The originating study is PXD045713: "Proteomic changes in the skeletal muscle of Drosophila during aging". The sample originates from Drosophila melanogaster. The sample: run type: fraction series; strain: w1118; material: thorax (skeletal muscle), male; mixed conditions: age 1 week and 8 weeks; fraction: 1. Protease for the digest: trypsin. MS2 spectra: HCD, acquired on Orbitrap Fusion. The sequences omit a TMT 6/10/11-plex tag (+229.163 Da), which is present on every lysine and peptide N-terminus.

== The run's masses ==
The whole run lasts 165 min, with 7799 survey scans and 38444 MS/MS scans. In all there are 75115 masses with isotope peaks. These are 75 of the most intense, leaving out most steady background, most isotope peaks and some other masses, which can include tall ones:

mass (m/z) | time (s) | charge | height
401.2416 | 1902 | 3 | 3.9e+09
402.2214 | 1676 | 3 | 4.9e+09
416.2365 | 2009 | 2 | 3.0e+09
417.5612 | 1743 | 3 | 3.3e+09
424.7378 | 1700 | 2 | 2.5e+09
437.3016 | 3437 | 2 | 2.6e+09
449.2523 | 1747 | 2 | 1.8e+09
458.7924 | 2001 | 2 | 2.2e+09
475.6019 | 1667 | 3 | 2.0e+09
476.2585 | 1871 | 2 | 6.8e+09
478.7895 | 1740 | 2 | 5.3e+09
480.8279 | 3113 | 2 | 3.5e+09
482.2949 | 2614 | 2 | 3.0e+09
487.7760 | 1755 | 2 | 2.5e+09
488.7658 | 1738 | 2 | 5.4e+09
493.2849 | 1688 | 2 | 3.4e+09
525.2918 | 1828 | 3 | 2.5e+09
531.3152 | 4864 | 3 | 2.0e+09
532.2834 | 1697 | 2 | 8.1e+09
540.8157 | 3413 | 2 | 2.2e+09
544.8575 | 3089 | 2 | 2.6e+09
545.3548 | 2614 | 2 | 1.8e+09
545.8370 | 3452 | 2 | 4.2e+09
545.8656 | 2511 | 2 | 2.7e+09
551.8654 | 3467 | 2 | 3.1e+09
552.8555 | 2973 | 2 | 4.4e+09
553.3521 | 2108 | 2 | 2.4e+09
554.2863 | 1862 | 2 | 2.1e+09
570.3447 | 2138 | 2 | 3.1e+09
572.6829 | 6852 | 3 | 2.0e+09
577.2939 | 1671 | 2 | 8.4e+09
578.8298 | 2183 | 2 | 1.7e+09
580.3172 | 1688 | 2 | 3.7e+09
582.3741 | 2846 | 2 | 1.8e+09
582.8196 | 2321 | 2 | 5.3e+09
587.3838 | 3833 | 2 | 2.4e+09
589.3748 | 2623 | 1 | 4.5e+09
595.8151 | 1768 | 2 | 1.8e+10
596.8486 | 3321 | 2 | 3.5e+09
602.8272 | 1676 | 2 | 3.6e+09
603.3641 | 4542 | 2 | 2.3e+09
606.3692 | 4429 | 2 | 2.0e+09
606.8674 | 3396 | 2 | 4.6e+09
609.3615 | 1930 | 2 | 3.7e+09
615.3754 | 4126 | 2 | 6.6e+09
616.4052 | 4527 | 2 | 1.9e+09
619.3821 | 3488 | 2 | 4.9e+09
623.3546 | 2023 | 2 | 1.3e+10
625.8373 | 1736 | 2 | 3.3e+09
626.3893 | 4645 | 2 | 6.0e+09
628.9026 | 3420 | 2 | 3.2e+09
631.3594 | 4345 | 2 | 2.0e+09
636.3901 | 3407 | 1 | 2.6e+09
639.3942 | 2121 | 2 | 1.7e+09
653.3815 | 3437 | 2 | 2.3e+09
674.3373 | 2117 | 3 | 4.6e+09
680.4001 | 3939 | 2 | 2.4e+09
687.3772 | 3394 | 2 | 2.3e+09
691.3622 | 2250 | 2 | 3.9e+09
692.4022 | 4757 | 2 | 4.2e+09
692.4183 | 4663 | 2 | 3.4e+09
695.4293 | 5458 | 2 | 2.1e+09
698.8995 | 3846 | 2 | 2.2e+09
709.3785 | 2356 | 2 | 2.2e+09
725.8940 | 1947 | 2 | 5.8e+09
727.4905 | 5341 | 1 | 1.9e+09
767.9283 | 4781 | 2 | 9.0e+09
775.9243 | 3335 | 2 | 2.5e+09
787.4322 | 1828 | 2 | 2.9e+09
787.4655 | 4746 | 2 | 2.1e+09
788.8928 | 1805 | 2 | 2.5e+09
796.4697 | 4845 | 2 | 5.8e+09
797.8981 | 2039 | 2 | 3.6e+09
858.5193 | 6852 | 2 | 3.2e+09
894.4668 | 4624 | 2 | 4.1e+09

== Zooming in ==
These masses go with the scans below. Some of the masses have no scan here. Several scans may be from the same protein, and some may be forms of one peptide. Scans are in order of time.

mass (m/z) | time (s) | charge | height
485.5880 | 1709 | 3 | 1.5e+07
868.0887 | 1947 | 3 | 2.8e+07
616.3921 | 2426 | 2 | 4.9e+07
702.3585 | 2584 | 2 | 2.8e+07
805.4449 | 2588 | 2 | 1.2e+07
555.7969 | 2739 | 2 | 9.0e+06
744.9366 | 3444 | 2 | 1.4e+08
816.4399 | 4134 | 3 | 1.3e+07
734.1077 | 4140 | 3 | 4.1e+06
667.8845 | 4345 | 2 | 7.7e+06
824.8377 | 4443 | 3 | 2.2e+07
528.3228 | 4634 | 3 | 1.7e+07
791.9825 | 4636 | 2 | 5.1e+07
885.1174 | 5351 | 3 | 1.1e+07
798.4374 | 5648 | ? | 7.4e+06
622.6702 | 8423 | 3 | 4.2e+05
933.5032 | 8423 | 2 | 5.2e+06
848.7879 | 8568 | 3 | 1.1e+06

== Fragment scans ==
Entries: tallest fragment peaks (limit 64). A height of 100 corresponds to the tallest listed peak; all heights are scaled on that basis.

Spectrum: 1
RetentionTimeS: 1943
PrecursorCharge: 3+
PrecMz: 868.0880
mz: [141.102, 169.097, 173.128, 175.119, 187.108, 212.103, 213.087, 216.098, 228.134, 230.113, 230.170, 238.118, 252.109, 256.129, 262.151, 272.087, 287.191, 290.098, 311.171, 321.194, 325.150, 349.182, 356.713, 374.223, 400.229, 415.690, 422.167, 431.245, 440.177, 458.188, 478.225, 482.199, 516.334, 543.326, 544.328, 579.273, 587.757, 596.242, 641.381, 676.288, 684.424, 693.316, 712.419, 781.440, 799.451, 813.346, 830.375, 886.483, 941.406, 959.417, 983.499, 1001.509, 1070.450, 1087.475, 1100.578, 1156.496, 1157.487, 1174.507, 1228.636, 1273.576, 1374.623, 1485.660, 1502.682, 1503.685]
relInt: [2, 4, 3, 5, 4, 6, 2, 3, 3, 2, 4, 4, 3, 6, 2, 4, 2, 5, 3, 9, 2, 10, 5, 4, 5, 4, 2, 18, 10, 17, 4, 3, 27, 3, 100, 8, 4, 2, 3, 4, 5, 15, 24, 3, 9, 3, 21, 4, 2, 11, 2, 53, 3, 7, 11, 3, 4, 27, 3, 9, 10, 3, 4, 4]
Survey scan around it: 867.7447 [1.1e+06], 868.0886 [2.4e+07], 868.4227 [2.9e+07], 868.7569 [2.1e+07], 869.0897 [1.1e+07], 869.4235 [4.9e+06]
Fragment annotation:
m/z 175.119: y1 +R
m/z 262.151: y2 +S
m/z 349.182: y3 +S
m/z 478.225: y4 +E
m/z 579.273: y5 +T
m/z 693.316: y6 +N
m/z 830.375: y7 +H
m/z 415.690: y7^2+
m/z 959.417: y8 +E
m/z 1087.475: y9 +Q
m/z 1174.507: y10 +S
m/z 587.757: y10^2+
m/z 1273.576: y11 +V
m/z 1374.623: y12 +T
m/z 1502.682: y13 +Q
m/z 287.191: b1 +G
m/z 374.223: b2 +S
m/z 431.245: b3 +G
m/z 544.328: b4 +L
m/z 641.381: b5 +P
m/z 712.419: b6 +A
m/z 799.451: b7 +S
m/z 886.483: b8 +S
m/z 1001.509: b9 +D
m/z 1100.578: b10 +V
m/z 1228.636: b11 +Q
m/z 676.288: y6-NH3
m/z 813.346: y7-NH3
m/z 941.406: y8-H2O
m/z 1070.450: y9-NH3
m/z 1156.496: y10-H2O
m/z 1157.487: y10-NH3
m/z 1485.660: y13-NH3
m/z 781.440: b7-H2O
m/z 983.499: b9-H2O
m/z 516.334: a4
m/z 684.424: a6
m/z 141.102: int. PA-CO
m/z 169.097: int. PA
m/z 187.108: int. VS
m/z 212.103: int. QT-H2O
m/z 216.098: int. SQ
m/z 228.134: int. VQ
m/z 230.113: int. QT
m/z 238.118: int. PAS-H2O
m/z 252.109: int. HN
m/z 256.129: int. PAS
m/z 272.087: int. SSD-H2O
m/z 290.098: int. SSD
m/z 458.188: int. PASSD
m/z 482.199: int. SQEH
m/z 230.170: intact tag
m/z 1503.685: y13 iso1
Best match: GSGLPASSDVQTVSQEHNTESSR
Certainty: high, 99%

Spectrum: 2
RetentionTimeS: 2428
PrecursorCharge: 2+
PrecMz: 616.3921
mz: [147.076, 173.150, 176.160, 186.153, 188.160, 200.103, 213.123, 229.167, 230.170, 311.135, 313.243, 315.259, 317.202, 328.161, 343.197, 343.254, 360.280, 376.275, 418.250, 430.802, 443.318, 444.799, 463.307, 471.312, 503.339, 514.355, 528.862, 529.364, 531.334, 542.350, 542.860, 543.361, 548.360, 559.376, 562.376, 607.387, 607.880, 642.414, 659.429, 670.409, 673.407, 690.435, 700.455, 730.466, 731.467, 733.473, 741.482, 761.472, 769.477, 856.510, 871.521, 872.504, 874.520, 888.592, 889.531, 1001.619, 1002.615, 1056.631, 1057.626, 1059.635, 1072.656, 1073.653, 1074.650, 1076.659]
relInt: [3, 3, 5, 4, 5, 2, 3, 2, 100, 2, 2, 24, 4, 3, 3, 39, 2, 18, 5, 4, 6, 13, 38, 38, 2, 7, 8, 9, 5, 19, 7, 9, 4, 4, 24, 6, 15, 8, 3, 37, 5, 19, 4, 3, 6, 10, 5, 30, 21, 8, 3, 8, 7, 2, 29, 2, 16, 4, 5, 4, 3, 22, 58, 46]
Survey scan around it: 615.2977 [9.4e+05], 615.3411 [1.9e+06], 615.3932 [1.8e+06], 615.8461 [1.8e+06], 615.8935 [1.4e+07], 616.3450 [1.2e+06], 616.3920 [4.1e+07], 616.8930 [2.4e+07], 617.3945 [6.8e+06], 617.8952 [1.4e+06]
Fragment annotation:
m/z 376.275: y1 +K
m/z 463.307: y2 +S
m/z 562.376: y3 +V
m/z 690.435: y4 +Q
m/z 761.472: y5 +A
m/z 889.531: y6 +Q
m/z 343.254: b1 +L
m/z 471.312: b2 +Q
m/z 542.350: b3 +A
m/z 670.409: b4 +Q
m/z 769.477: b5 +V
m/z 856.510: b6 +S
m/z 673.407: y4-NH3
m/z 871.521: y6-H2O
m/z 872.504: y6-NH3
m/z 315.259: a1
m/z 443.318: a2
m/z 514.355: a3
m/z 642.414: a4
m/z 741.482: a5
m/z 607.387: precursor-H2O^2+
m/z 607.880: precursor-NH3^2+
m/z 200.103: int. QA
m/z 328.161: int. QAQ
m/z 230.170: intact tag
Best match: LQAQVSK
Certainty: high, 99%

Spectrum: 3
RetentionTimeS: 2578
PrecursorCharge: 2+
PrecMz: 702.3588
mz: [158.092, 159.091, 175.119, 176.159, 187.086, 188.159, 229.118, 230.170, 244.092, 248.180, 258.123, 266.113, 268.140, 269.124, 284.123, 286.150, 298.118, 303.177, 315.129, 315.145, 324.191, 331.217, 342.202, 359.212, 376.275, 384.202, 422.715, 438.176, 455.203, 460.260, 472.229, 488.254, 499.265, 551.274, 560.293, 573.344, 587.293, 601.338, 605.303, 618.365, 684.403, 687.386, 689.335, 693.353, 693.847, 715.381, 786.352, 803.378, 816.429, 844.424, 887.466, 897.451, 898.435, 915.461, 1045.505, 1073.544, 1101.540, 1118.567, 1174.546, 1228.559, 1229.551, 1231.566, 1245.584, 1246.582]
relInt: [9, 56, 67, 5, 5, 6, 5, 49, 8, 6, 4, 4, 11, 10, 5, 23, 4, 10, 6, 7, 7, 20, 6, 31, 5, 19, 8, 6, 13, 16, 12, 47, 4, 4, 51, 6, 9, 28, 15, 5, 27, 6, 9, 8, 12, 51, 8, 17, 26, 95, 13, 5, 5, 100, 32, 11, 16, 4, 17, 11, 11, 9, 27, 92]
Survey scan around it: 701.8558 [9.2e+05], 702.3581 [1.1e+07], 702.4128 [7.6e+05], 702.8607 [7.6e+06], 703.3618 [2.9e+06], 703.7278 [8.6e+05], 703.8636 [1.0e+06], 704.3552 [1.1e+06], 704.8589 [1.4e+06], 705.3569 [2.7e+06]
Fragment annotation:
m/z 175.119: y1 +R
m/z 303.177: y2 +Q
m/z 560.293: y4 +AW
m/z 689.335: y5 +E
m/z 803.378: y6 +N
m/z 1045.505: y8 +EL
m/z 359.212: b1 +E
m/z 488.254: b2 +E
m/z 601.338: b3 +L
m/z 715.381: b4 +N
m/z 844.424: b5 +E
m/z 915.461: b6 +A
m/z 1101.540: b7 +W
m/z 158.092: y1-NH3
m/z 286.150: y2-NH3
m/z 472.229: y3-NH3
m/z 786.352: y6-NH3
m/z 897.451: b6-H2O
m/z 898.435: b6-NH3
m/z 331.217: a1
m/z 460.260: a2
m/z 573.344: a3
m/z 687.386: a4
m/z 816.429: a5
m/z 887.466: a6
m/z 1073.544: a7
m/z 693.353: precursor-H2O^2+
m/z 693.847: precursor-NH3^2+
m/z 244.092: int. NE
m/z 258.123: int. AW
m/z 315.129: int. NEA
m/z 315.145: int. WQ
m/z 159.091: W immonium
m/z 230.170: intact tag
Best match: EELNEAWQR
Certainty: high, 99%

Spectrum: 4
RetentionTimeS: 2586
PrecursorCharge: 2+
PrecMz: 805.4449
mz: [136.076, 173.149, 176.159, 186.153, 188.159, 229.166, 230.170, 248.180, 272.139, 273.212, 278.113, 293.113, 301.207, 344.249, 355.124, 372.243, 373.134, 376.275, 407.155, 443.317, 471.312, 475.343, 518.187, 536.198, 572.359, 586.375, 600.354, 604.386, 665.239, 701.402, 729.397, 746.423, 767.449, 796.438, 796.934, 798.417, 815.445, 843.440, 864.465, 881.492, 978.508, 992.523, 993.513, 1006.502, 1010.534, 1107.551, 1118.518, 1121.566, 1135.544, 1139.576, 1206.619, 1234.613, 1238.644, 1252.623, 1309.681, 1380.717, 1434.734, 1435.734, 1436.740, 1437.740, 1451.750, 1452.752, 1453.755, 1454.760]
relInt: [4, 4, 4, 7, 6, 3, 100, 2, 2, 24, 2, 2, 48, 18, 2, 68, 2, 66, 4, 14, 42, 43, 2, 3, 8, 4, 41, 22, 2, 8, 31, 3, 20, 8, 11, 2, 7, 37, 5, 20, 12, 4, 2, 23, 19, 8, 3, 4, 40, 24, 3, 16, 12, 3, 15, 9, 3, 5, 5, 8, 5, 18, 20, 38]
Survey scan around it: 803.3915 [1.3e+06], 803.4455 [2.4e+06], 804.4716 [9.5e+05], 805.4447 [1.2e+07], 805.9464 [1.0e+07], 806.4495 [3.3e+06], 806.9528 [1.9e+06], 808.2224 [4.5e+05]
Fragment annotation:
m/z 376.275: y1 +K
m/z 475.343: y2 +V
m/z 604.386: y3 +E
m/z 767.449: y4 +Y
m/z 881.492: y5 +N
m/z 1010.534: y6 +E
m/z 1139.576: y7 +E
m/z 1238.644: y8 +V
m/z 1309.681: y9 +A
m/z 301.207: b1 +A
m/z 372.243: b2 +A
m/z 471.312: b3 +V
m/z 600.354: b4 +E
m/z 729.397: b5 +E
m/z 843.440: b6 +N
m/z 1006.502: b7 +Y
m/z 1135.544: b8 +E
m/z 1234.613: b9 +V
m/z 586.375: y3-H2O
m/z 864.465: y5-NH3
m/z 992.523: y6-H2O
m/z 993.513: y6-NH3
m/z 1121.566: y7-H2O
m/z 1118.518: b8-NH3
m/z 273.212: a1
m/z 344.249: a2
m/z 443.317: a3
m/z 572.359: a4
m/z 701.402: a5
m/z 815.445: a6
m/z 978.508: a7
m/z 1107.551: a8
m/z 1206.619: a9
m/z 796.438: precursor-H2O^2+
m/z 796.934: precursor-NH3^2+
m/z 278.113: int. NY
m/z 293.113: int. YE
m/z 355.124: int. EEN-H2O
m/z 373.134: int. EEN
m/z 407.155: int. ENY
m/z 536.198: int. EENY
m/z 136.076: Y immonium
m/z 230.170: intact tag
Best match: AAVEENYEVK
Certainty: high, 99%

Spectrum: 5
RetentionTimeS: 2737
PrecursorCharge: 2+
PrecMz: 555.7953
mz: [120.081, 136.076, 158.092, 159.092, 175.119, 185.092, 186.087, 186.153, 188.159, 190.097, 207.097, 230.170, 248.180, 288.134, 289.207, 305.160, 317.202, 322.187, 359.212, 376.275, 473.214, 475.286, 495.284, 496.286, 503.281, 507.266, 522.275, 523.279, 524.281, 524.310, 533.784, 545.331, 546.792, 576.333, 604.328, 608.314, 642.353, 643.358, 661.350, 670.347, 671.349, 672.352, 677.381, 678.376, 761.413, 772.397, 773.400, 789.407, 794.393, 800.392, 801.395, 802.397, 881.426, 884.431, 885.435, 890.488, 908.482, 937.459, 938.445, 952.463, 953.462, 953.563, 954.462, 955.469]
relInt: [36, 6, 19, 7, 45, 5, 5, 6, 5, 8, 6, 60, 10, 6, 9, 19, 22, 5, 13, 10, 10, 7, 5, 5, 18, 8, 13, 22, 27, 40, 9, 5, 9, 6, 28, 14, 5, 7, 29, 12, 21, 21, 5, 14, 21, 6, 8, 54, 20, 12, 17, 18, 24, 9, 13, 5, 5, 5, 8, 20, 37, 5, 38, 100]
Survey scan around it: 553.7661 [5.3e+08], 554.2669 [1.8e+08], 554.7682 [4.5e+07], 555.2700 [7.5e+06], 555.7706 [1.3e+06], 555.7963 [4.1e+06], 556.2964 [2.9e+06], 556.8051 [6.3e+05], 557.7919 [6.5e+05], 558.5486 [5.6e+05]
Fragment annotation:
m/z 175.119: y1 +R
m/z 322.187: y2 +F
m/z 507.266: y4 +GQ
m/z 608.314: y5 +T
m/z 794.393: y6 +W
m/z 317.202: b1 +S
m/z 503.281: b2 +W
m/z 604.328: b3 +T
m/z 661.350: b4 +G
m/z 789.407: b5 +Q
m/z 158.092: y1-NH3
m/z 305.160: y2-NH3
m/z 289.207: a1
m/z 475.286: a2
m/z 576.333: a3
m/z 761.413: a5
m/z 546.792: precursor-H2O^2+
m/z 473.214: int. WTGQ
m/z 120.081: F immonium
m/z 159.092: W immonium
m/z 230.170: intact tag
Best match: SWTGQFR
Certainty: high, 99%

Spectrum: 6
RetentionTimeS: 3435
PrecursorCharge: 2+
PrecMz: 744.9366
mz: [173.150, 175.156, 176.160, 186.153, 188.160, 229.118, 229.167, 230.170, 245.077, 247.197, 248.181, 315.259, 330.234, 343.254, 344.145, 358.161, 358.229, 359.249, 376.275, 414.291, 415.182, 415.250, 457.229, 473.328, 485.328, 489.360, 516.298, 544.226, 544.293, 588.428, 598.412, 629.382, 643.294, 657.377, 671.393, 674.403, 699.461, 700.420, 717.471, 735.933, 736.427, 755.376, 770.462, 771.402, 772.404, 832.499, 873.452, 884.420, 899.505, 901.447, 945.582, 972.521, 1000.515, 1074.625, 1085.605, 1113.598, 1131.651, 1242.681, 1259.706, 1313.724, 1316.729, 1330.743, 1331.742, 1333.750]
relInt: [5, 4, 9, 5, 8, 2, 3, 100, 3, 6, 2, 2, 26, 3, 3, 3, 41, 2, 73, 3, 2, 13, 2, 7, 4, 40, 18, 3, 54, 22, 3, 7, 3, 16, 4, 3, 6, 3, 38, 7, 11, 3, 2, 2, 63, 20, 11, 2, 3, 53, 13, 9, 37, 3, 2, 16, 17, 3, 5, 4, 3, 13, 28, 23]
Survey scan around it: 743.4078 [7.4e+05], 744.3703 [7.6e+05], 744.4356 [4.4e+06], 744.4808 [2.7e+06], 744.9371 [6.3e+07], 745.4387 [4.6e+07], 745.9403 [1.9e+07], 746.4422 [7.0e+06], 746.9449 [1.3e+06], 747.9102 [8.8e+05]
Fragment annotation:
m/z 376.275: y1 +K
m/z 489.360: y2 +I
m/z 588.428: y3 +V
m/z 717.471: y4 +E
m/z 832.499: y5 +D
m/z 945.582: y6 +I
m/z 1074.625: y7 +E
m/z 1131.651: y8 +G
m/z 358.229: b1 +Q
m/z 415.250: b2 +G
m/z 544.293: b3 +E
m/z 657.377: b4 +I
m/z 772.404: b5 +D
m/z 901.447: b6 +E
m/z 1000.515: b7 +V
m/z 1113.598: b8 +I
m/z 359.249: y1-NH3
m/z 699.461: y4-H2O
m/z 755.376: b5-NH3
m/z 884.420: b6-NH3
m/z 330.234: a1
m/z 516.298: a3
m/z 629.382: a4
m/z 873.452: a6
m/z 972.521: a7
m/z 1085.605: a8
m/z 735.933: precursor-H2O^2+
m/z 736.427: precursor-NH3^2+
m/z 229.118: int. ID
m/z 245.077: int. DE
m/z 344.145: int. DEV
m/z 358.161: int. EID
m/z 415.182: int. GEID
m/z 457.229: int. IDEV
m/z 230.170: intact tag
Best match: QGEIDEVIK
Certainty: high, 99%

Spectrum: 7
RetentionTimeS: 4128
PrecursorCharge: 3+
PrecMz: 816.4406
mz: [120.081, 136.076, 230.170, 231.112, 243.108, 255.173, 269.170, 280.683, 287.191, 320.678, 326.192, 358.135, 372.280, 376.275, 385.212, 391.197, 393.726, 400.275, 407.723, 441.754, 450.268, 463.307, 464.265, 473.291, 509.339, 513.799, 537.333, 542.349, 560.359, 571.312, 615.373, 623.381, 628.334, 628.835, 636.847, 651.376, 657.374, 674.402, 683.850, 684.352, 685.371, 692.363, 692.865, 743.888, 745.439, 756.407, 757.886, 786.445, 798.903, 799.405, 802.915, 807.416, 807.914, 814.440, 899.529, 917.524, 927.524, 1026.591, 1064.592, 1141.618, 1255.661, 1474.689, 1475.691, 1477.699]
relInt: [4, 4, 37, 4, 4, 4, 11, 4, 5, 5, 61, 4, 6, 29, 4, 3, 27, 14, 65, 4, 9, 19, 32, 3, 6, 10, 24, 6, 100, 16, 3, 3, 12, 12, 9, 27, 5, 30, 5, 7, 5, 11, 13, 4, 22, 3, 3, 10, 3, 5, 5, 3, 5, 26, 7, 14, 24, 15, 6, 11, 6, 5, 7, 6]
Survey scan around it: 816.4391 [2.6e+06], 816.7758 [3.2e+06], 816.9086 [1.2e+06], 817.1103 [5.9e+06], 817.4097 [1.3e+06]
Fragment annotation:
m/z 376.275: y1 +K
m/z 463.307: y2 +S
m/z 560.359: y3 +P
m/z 280.683: y3^2+
m/z 674.402: y4 +N
m/z 745.439: y5 +A
m/z 917.524: y7 +TA
m/z 1064.592: y8 +F
m/z 287.191: b1 +G
m/z 400.275: b2 +L
m/z 537.333: b3 +H
m/z 269.170: b3^2+
m/z 651.376: b4 +N
m/z 326.192: b4^2+
m/z 814.440: b5 +Y
m/z 407.723: b5^2+
m/z 927.524: b6 +L
m/z 464.265: b6^2+
m/z 1026.591: b7 +V
m/z 513.799: b7^2+
m/z 1141.618: b8 +D
m/z 571.312: b8^2+
m/z 1255.661: b9 +N
m/z 628.334: b9^2+
m/z 692.363: b10^2+ +Q
m/z 542.349: y3-H2O
m/z 657.374: y4-NH3
m/z 683.850: b10-NH3^2+
m/z 807.416: b12-H2O^2+
m/z 807.914: b12-NH3^2+
m/z 372.280: a2
m/z 509.339: a3
m/z 623.381: a4
m/z 786.445: a5
m/z 899.529: a6
m/z 243.108: int. NQ
m/z 358.135: int. DNQ
m/z 391.197: int. NYL
m/z 120.081: F immonium
m/z 136.076: Y immonium
m/z 230.170: intact tag
m/z 628.835: b9^2+ iso1
m/z 684.352: b10-NH3^2+ iso1
m/z 692.865: b10^2+ iso1
Best match: GLHNYLVDNQFTAANPSK
Certainty: high, 99%

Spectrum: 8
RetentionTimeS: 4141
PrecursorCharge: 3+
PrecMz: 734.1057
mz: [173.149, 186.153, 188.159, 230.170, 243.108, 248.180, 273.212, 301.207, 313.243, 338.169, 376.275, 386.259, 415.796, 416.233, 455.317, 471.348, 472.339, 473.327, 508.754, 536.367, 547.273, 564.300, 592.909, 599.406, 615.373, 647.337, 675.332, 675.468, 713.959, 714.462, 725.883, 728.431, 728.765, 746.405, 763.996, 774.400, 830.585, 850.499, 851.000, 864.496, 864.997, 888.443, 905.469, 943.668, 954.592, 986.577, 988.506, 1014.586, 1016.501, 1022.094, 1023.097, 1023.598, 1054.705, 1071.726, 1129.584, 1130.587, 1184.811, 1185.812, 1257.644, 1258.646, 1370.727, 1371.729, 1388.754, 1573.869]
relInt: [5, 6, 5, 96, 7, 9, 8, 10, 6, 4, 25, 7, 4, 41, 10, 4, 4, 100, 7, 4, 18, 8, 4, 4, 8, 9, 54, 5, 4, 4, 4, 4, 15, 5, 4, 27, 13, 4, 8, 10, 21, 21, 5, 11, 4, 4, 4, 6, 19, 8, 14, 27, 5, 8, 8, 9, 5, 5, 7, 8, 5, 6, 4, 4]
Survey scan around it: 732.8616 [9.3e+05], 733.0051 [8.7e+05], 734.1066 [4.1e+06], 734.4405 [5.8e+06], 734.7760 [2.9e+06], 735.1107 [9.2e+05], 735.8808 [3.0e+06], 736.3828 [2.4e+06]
Fragment annotation:
m/z 376.275: y1 +K
m/z 473.327: y2 +P
m/z 830.585: y3 +K
m/z 415.796: y3^2+
m/z 943.668: y4 +L
m/z 472.339: y4^2+
m/z 1071.726: y5 +Q
m/z 536.367: y5^2+
m/z 1184.811: y6 +L
m/z 592.909: y6^2+
m/z 713.959: y8^2+ +NQ
m/z 301.207: b1 +A
m/z 416.233: b2 +D
m/z 547.273: b3 +M
m/z 675.332: b4 +Q
m/z 774.400: b5 +V
m/z 888.443: b6 +N
m/z 1016.501: b7 +Q
m/z 1129.584: b8 +L
m/z 1257.644: b9 +Q
m/z 1370.727: b10 +L
m/z 864.496: b11^2+ +K
m/z 455.317: y2-H2O
m/z 1054.705: y5-NH3
m/z 273.212: a1
m/z 647.337: a4
m/z 746.405: a5
m/z 988.506: a7
m/z 728.431: precursor-NH3^3+
m/z 243.108: int. NQ
m/z 471.348: int. LK
m/z 599.406: int. QLK
m/z 230.170: intact tag
m/z 714.462: y8^2+ iso1
m/z 1130.587: b8 iso1
m/z 1185.812: y6 iso1
m/z 1258.646: b9 iso1
m/z 1371.729: b10 iso1
Best match: ADMQVNQLQLKPK
Certainty: high, 99%

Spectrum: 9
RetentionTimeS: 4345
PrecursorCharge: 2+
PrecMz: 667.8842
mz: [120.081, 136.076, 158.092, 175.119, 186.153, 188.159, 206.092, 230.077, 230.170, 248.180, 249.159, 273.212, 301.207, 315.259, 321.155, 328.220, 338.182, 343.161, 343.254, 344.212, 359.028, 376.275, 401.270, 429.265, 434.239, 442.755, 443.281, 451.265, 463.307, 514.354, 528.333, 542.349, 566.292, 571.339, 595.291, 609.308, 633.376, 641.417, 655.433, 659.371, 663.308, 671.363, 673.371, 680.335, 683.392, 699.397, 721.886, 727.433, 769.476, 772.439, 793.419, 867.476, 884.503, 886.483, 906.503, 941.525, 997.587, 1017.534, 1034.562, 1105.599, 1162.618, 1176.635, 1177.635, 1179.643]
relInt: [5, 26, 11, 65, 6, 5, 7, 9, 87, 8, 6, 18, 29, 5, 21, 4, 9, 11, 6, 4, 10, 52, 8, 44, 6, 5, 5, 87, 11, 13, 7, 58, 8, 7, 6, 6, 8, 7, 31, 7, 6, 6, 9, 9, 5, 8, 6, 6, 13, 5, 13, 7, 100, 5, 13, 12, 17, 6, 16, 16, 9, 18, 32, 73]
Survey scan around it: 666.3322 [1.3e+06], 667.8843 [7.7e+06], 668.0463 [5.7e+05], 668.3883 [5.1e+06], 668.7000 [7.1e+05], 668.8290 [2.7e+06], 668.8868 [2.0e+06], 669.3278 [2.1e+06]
Fragment annotation:
m/z 175.119: y1 +R
m/z 338.182: y2 +Y
m/z 451.265: y3 +L
m/z 566.292: y4 +D
m/z 680.335: y5 +N
m/z 793.419: y6 +I
m/z 906.503: y7 +L
m/z 1034.562: y8 +Q
m/z 301.207: b1 +A
m/z 429.265: b2 +Q
m/z 542.349: b3 +L
m/z 655.433: b4 +I
m/z 769.476: b5 +N
m/z 884.503: b6 +D
m/z 997.587: b7 +L
m/z 158.092: y1-NH3
m/z 321.155: y2-NH3
m/z 434.239: y3-NH3
m/z 663.308: y5-NH3
m/z 1017.534: y8-NH3
m/z 867.476: b6-NH3
m/z 273.212: a1
m/z 401.270: a2
m/z 514.354: a3
m/z 659.371: precursor-NH3^2+
m/z 230.077: int. ND
m/z 343.161: int. IND
m/z 136.076: Y immonium
m/z 230.170: intact tag
Best match: AQLINDLYR
Certainty: high, 99%
Probable co-eluting peptide: IESNVNVDVAVGAEK (3+, m/z 668.05): y1 376.275, y4 633.376, b4 673.371, b5 772.439, b6 886.483

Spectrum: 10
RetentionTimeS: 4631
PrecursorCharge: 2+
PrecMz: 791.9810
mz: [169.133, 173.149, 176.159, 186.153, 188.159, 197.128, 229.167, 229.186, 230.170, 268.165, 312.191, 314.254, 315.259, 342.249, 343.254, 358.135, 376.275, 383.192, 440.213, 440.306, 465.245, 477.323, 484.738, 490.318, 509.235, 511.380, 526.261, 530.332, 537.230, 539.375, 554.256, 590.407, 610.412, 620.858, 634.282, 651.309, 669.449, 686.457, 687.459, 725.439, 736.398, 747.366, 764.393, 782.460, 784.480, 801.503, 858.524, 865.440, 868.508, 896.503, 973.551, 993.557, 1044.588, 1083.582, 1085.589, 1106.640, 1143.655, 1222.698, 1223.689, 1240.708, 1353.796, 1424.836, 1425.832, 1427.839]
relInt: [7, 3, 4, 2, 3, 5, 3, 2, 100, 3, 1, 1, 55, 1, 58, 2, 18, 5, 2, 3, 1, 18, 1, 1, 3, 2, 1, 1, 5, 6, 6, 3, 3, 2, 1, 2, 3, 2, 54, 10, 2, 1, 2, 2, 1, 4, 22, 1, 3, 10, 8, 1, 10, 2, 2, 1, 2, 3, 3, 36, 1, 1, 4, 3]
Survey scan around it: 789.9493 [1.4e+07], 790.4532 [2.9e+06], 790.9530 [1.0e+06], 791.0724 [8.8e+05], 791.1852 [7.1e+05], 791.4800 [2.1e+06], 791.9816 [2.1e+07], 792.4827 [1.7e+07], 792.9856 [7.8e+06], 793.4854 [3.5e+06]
Fragment annotation:
m/z 376.275: y1 +K
m/z 477.323: y2 +T
m/z 590.407: y3 +L
m/z 687.459: y4 +P
m/z 801.503: y5 +N
m/z 858.524: y6 +G
m/z 973.551: y7 +D
m/z 1044.588: y8 +A
m/z 1143.655: y9 +V
m/z 1240.708: y10 +P
m/z 620.858: y10^2+
m/z 343.254: b1 +I
m/z 440.306: b2 +P
m/z 539.375: b3 +V
m/z 610.412: b4 +A
m/z 725.439: b5 +D
m/z 782.460: b6 +G
m/z 896.503: b7 +N
m/z 993.557: b8 +P
m/z 1106.640: b9 +L
m/z 669.449: y4-H2O
m/z 784.480: y5-NH3
m/z 1222.698: y10-H2O
m/z 1223.689: y10-NH3
m/z 315.259: a1
m/z 511.380: a3
m/z 868.508: a7
m/z 169.133: int. PV-CO
m/z 197.128: int. PV
m/z 268.165: int. PVA
m/z 312.191: int. PLT
m/z 358.135: int. ADGN
m/z 383.192: int. PVAD
m/z 440.213: int. PVADG
m/z 554.256: int. PVADGN
m/z 230.170: intact tag
Best match: IPVADGNPLTK
Certainty: high, 99%

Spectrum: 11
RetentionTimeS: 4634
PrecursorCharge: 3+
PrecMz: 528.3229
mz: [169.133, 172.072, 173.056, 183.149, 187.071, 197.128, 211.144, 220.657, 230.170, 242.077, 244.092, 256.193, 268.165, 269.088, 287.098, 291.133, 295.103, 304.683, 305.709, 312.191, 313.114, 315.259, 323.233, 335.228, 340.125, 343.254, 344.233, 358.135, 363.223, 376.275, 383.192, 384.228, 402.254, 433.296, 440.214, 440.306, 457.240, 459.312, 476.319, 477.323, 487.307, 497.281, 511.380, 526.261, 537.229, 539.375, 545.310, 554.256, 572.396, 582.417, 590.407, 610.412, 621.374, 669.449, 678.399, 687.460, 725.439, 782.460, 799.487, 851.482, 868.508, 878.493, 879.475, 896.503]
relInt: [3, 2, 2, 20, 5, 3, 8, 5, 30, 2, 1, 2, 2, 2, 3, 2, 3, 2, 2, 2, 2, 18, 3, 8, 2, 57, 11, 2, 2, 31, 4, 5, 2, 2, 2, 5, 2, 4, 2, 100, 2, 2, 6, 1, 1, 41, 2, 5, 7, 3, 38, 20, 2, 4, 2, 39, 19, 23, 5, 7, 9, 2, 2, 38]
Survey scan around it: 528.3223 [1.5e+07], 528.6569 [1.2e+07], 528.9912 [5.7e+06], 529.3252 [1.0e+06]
The same neutral mass as scan 10, in a different charge state and at about the same time. Shared peaks include that scan's b4, b5, b6, b7, y1, y2, y3 and y4.
Fragment annotation:
m/z 376.275: y1 +K
m/z 477.323: y2 +T
m/z 590.407: y3 +L
m/z 687.460: y4 +P
m/z 344.233: y4^2+
m/z 343.254: b1 +I
m/z 440.306: b2 +P
m/z 539.375: b3 +V
m/z 610.412: b4 +A
m/z 725.439: b5 +D
m/z 782.460: b6 +G
m/z 896.503: b7 +N
m/z 459.312: y2-H2O
m/z 572.396: y3-H2O
m/z 669.449: y4-H2O
m/z 335.228: y4-H2O^2+
m/z 878.493: b7-H2O
m/z 879.475: b7-NH3
m/z 315.259: a1
m/z 511.380: a3
m/z 582.417: a4
m/z 868.508: a7
m/z 169.133: int. PV-CO
m/z 172.072: int. GN
m/z 173.056: int. DG
m/z 183.149: int. PL-CO
m/z 187.071: int. AD
m/z 197.128: int. PV
m/z 211.144: int. PL
m/z 244.092: int. ADG
m/z 268.165: int. PVA
m/z 287.098: int. DGN
m/z 312.191: int. PLT
m/z 358.135: int. ADGN
m/z 383.192: int. PVAD
m/z 440.214: int. PVADG
m/z 554.256: int. PVADGN
m/z 230.170: intact tag
Best match: IPVADGNPLTK
Certainty: high, 99%

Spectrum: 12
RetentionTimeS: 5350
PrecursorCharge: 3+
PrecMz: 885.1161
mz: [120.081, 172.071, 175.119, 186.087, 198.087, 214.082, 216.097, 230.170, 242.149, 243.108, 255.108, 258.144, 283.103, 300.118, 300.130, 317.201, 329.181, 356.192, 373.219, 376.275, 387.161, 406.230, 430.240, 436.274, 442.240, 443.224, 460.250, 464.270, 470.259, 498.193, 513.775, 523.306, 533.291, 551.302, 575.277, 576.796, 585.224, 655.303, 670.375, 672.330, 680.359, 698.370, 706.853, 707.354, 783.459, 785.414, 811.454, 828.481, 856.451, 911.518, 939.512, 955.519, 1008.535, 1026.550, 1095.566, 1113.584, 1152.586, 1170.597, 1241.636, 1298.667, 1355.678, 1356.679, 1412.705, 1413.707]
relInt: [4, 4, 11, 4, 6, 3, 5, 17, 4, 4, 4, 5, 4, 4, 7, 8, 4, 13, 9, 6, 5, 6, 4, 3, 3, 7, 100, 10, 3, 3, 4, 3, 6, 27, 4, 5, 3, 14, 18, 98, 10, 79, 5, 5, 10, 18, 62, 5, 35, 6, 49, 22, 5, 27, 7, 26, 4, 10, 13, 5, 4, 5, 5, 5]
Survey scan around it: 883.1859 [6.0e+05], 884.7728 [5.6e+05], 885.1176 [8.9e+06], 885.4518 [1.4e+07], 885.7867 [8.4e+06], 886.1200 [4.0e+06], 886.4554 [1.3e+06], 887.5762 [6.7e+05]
Fragment annotation:
m/z 175.119: y1 +R
m/z 373.219: y3 +PT
m/z 460.250: y4 +S
m/z 575.277: y5 +D
m/z 672.330: y6 +P
m/z 785.414: y7 +I
m/z 856.451: y8 +A
m/z 955.519: y9 +V
m/z 1298.667: y13
m/z 706.853: y14^2+ +N
m/z 317.201: b1 +S
m/z 464.270: b2 +F
m/z 551.302: b3 +S
m/z 698.370: b4 +F
m/z 811.454: b5 +I
m/z 939.512: b6 +Q
m/z 1026.550: b7 +S
m/z 1113.584: b8 +S
m/z 1170.597: b9 +G
m/z 1241.636: b10 +A
m/z 1355.678: b11 +N
m/z 1412.705: b12 +G
m/z 356.192: y3-NH3
m/z 442.240: y4-H2O
m/z 443.224: y4-NH3
m/z 655.303: y6-NH3
m/z 533.291: b3-H2O
m/z 680.359: b4-H2O
m/z 1008.535: b7-H2O
m/z 1095.566: b8-H2O
m/z 1152.586: b9-H2O
m/z 436.274: a2
m/z 523.306: a3
m/z 670.375: a4
m/z 783.459: a5
m/z 911.518: a6
m/z 172.071: int. NG
m/z 186.087: int. AN
m/z 198.087: int. QS-H2O
m/z 216.097: int. QS
m/z 242.149: int. IQ
m/z 243.108: int. GAN
m/z 258.144: int. SAV
m/z 300.118: int. PDS
m/z 300.130: int. NGQ
m/z 329.181: int. IQS
m/z 387.161: int. NGQS
m/z 120.081: F immonium
m/z 230.170: intact tag
m/z 707.354: y14^2+ iso1
m/z 1356.679: b11 iso1
m/z 1413.707: b12 iso1
Best match: SFSFIQSSGANGQSAVAIPDSPTR
Certainty: high, 98%

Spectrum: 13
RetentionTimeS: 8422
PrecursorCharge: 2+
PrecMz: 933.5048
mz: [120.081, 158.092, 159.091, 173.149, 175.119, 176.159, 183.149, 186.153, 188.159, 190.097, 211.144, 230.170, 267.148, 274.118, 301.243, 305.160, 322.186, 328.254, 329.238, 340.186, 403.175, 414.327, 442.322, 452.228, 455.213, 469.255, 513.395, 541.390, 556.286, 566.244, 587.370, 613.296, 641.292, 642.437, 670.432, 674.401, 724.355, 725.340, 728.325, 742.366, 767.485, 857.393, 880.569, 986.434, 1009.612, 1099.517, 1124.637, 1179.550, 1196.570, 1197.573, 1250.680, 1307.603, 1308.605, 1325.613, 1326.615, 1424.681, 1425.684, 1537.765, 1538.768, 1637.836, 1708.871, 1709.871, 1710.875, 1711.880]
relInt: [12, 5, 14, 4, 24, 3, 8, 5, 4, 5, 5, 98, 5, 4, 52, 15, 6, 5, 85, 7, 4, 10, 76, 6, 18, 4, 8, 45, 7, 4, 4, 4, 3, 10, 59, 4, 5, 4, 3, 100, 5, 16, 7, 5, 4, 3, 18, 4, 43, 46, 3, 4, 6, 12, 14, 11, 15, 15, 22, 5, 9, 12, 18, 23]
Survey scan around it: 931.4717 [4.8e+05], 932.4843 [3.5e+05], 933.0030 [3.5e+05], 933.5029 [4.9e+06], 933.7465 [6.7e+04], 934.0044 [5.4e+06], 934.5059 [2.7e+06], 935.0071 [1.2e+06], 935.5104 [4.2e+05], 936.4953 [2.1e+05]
Fragment annotation:
m/z 175.119: y1 +R
m/z 322.186: y2 +F
m/z 469.255: y3 +F
m/z 556.286: y4 +S
m/z 742.366: y5 +W
m/z 857.393: y6 +D
m/z 986.434: y7 +E
m/z 1099.517: y8 +I
m/z 1196.570: y9 +P
m/z 1325.613: y10 +E
m/z 1424.681: y11 +V
m/z 1537.765: y12 +L
m/z 329.238: b1 +V
m/z 442.322: b2 +L
m/z 541.390: b3 +V
m/z 670.432: b4 +E
m/z 767.485: b5 +P
m/z 880.569: b6 +I
m/z 1009.612: b7 +E
m/z 1124.637: b8 +D
m/z 158.092: y1-NH3
m/z 305.160: y2-NH3
m/z 452.228: y3-NH3
m/z 724.355: y5-H2O
m/z 725.340: y5-NH3
m/z 1179.550: y9-NH3
m/z 1307.603: y10-H2O
m/z 301.243: a1
m/z 414.327: a2
m/z 513.395: a3
m/z 642.437: a4
m/z 183.149: int. PI-CO
m/z 211.144: int. PI
m/z 274.118: int. WS
m/z 340.186: int. EPI
m/z 455.213: int. PIED
m/z 641.292: int. PIEDW
m/z 728.325: int. PIEDWS
m/z 120.081: F immonium
m/z 159.091: W immonium
m/z 230.170: intact tag
m/z 1197.573: y9 iso1
m/z 1308.605: y10-H2O iso1
m/z 1326.615: y10 iso1
m/z 1425.684: y11 iso1
m/z 1538.768: y12 iso1
Best match: VLVEPIEDWSFFR
Certainty: high, 99%

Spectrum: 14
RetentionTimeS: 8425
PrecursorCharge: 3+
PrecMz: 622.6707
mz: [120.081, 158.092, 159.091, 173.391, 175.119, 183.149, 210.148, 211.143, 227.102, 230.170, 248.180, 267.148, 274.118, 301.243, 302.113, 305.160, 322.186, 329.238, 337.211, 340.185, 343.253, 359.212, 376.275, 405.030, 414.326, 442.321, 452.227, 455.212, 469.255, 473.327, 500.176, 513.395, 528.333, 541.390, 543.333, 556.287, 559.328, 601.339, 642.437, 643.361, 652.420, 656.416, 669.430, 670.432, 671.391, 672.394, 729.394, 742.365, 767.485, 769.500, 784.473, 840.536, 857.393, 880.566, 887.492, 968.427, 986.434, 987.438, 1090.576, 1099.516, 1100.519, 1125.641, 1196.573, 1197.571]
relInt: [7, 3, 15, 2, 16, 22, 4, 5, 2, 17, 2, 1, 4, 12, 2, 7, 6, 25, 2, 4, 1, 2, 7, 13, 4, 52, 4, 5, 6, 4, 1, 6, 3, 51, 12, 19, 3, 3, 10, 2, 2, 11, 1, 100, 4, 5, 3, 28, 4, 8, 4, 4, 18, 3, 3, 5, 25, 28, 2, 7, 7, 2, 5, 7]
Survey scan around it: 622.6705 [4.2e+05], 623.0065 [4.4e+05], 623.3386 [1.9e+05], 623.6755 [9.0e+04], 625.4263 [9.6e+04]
Same neutral mass as scan 13, at another charge and at about the same time. The peaks in common include scan 13's y2, y3, y4, y5, y6, y7, y8 and y9.
Fragment annotation:
m/z 175.119: y1 +R
m/z 322.186: y2 +F
m/z 469.255: y3 +F
m/z 556.287: y4 +S
m/z 742.365: y5 +W
m/z 857.393: y6 +D
m/z 986.434: y7 +E
m/z 1099.516: y8 +I
m/z 1196.573: y9 +P
m/z 329.238: b1 +V
m/z 442.321: b2 +L
m/z 541.390: b3 +V
m/z 670.432: b4 +E
m/z 767.485: b5 +P
m/z 880.566: b6 +I
m/z 158.092: y1-NH3
m/z 305.160: y2-NH3
m/z 452.227: y3-NH3
m/z 968.427: y7-H2O
m/z 652.420: b4-H2O
m/z 301.243: a1
m/z 414.326: a2
m/z 513.395: a3
m/z 642.437: a4
m/z 183.149: int. PI-CO
m/z 211.143: int. PI
m/z 227.102: int. EP
m/z 274.118: int. WS
m/z 302.113: int. DW
m/z 340.185: int. EPI
m/z 455.212: int. PIED
m/z 120.081: F immonium
m/z 159.091: W immonium
m/z 230.170: intact tag
m/z 987.438: y7 iso1
m/z 1100.519: y8 iso1
m/z 1197.571: y9 iso1
Best match: VLVEPIEDWSFFR
Certainty: high, 99%

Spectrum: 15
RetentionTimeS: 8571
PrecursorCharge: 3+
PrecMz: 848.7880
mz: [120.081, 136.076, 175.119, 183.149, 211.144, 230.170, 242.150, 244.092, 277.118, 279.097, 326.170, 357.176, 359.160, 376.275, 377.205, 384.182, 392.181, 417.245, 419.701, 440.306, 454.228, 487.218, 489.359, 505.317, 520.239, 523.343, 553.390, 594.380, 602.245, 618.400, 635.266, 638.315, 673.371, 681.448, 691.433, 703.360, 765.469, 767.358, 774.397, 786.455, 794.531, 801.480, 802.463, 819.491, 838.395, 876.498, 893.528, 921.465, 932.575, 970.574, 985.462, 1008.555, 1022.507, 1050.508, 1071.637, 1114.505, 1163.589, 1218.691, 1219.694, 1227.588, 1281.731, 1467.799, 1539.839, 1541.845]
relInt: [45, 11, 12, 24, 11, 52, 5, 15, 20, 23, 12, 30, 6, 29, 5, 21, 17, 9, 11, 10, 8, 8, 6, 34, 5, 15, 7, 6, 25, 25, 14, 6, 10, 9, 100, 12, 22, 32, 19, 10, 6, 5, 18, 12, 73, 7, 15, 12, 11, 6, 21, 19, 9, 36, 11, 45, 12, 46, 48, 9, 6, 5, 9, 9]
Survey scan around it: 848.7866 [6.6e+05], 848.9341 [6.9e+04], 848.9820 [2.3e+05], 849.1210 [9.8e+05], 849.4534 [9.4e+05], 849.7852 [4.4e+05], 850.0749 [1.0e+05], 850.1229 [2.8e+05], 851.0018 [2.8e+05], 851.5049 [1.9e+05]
Fragment annotation:
m/z 505.317: y2 +KE
m/z 618.400: y3 +L
m/z 765.469: y4 +F
m/z 893.528: y5 +Q
m/z 1008.555: y6 +D
m/z 1218.691: y8 +PI
m/z 377.205: b1 +M[Oxidation]
m/z 638.315: b3 +FN
m/z 767.358: b4 +E
m/z 838.395: b5 +A
m/z 985.462: b6 +F
m/z 1114.505: b7 +E
m/z 1227.588: b8 +L
m/z 876.498: y5-NH3
m/z 703.360: b4-CH4SO
m/z 774.397: b5-CH4SO
m/z 921.465: b6-CH4SO
m/z 1050.508: b7-CH4SO
m/z 1163.589: b8-CH4SO
m/z 326.170: int. PID
m/z 357.176: int. IDQ
m/z 454.228: int. PIDQ
m/z 120.081: F immonium
m/z 230.170: intact tag
m/z 1219.694: y8 iso1
Best match: M[Oxidation]FNEAFELVPIDQFLKE
Certainty: high, 99%

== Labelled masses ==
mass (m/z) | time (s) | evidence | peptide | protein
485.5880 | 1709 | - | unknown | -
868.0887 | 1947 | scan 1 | GSGLPASSDVQTVSQEHNTESSR | sls (or a close relative)
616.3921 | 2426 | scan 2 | LQAQVSK | sls (or a close relative)
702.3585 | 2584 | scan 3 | EELNEAWQR | alpha-Spec
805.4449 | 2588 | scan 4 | AAVEENYEVK | Aminopeptidase (Q8MRN5)
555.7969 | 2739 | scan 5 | SWTGQFR | mRpL24
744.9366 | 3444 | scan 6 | QGEIDEVIK | sls (or a close relative)
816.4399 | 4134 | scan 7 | GLHNYLVDNQFTAANPSK | Aminopeptidase (Q8MRN5)
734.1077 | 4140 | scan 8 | ADMQVNQLQLKPK | Jhbp13
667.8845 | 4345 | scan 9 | AQLINDLYR | Aminopeptidase (Q8MRN5)
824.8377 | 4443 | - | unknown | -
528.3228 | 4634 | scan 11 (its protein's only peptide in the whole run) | IPVADGNPLTK | Tecr (rests on one peptide)
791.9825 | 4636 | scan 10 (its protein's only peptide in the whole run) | IPVADGNPLTK | Tecr (rests on one peptide)
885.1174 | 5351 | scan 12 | SFSFIQSSGANGQSAVAIPDSPTR | sls (or a close relative)
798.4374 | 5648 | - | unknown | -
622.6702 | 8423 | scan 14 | VLVEPIEDWSFFR | mRpL24
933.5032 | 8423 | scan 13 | VLVEPIEDWSFFR | mRpL24
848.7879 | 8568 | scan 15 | M[Oxidation]FNEAFELVPIDQFLKE | Jhbp13

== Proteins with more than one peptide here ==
- Scans 1, 2, 6 and 12: 4 peptides of Isoform B of Titin (sls, Q9I7U4-3). These scans cover residues 772-780, 852-874, 947-970 and 1079-1085 of its 17970 residues. Each could also come from a close relative.
- Scans 4, 7 and 9: 3 peptides of Aminopeptidase (CG5839, Q8MRN5). These scans cover residues 463-480, 488-497 and 626-634 of its 952 residues.
- Scans 5, 13 and 14: 2 peptides of Large ribosomal subunit protein uL24m (mRpL24, Q9VMY1). These scans cover residues 56-62 and 74-86 of its 247 residues.
- Scans 8 and 15: 2 peptides of GH20621p (Jhbp13, Q9VK12). These scans cover residues 132-144 and 234-250 of its 250 residues.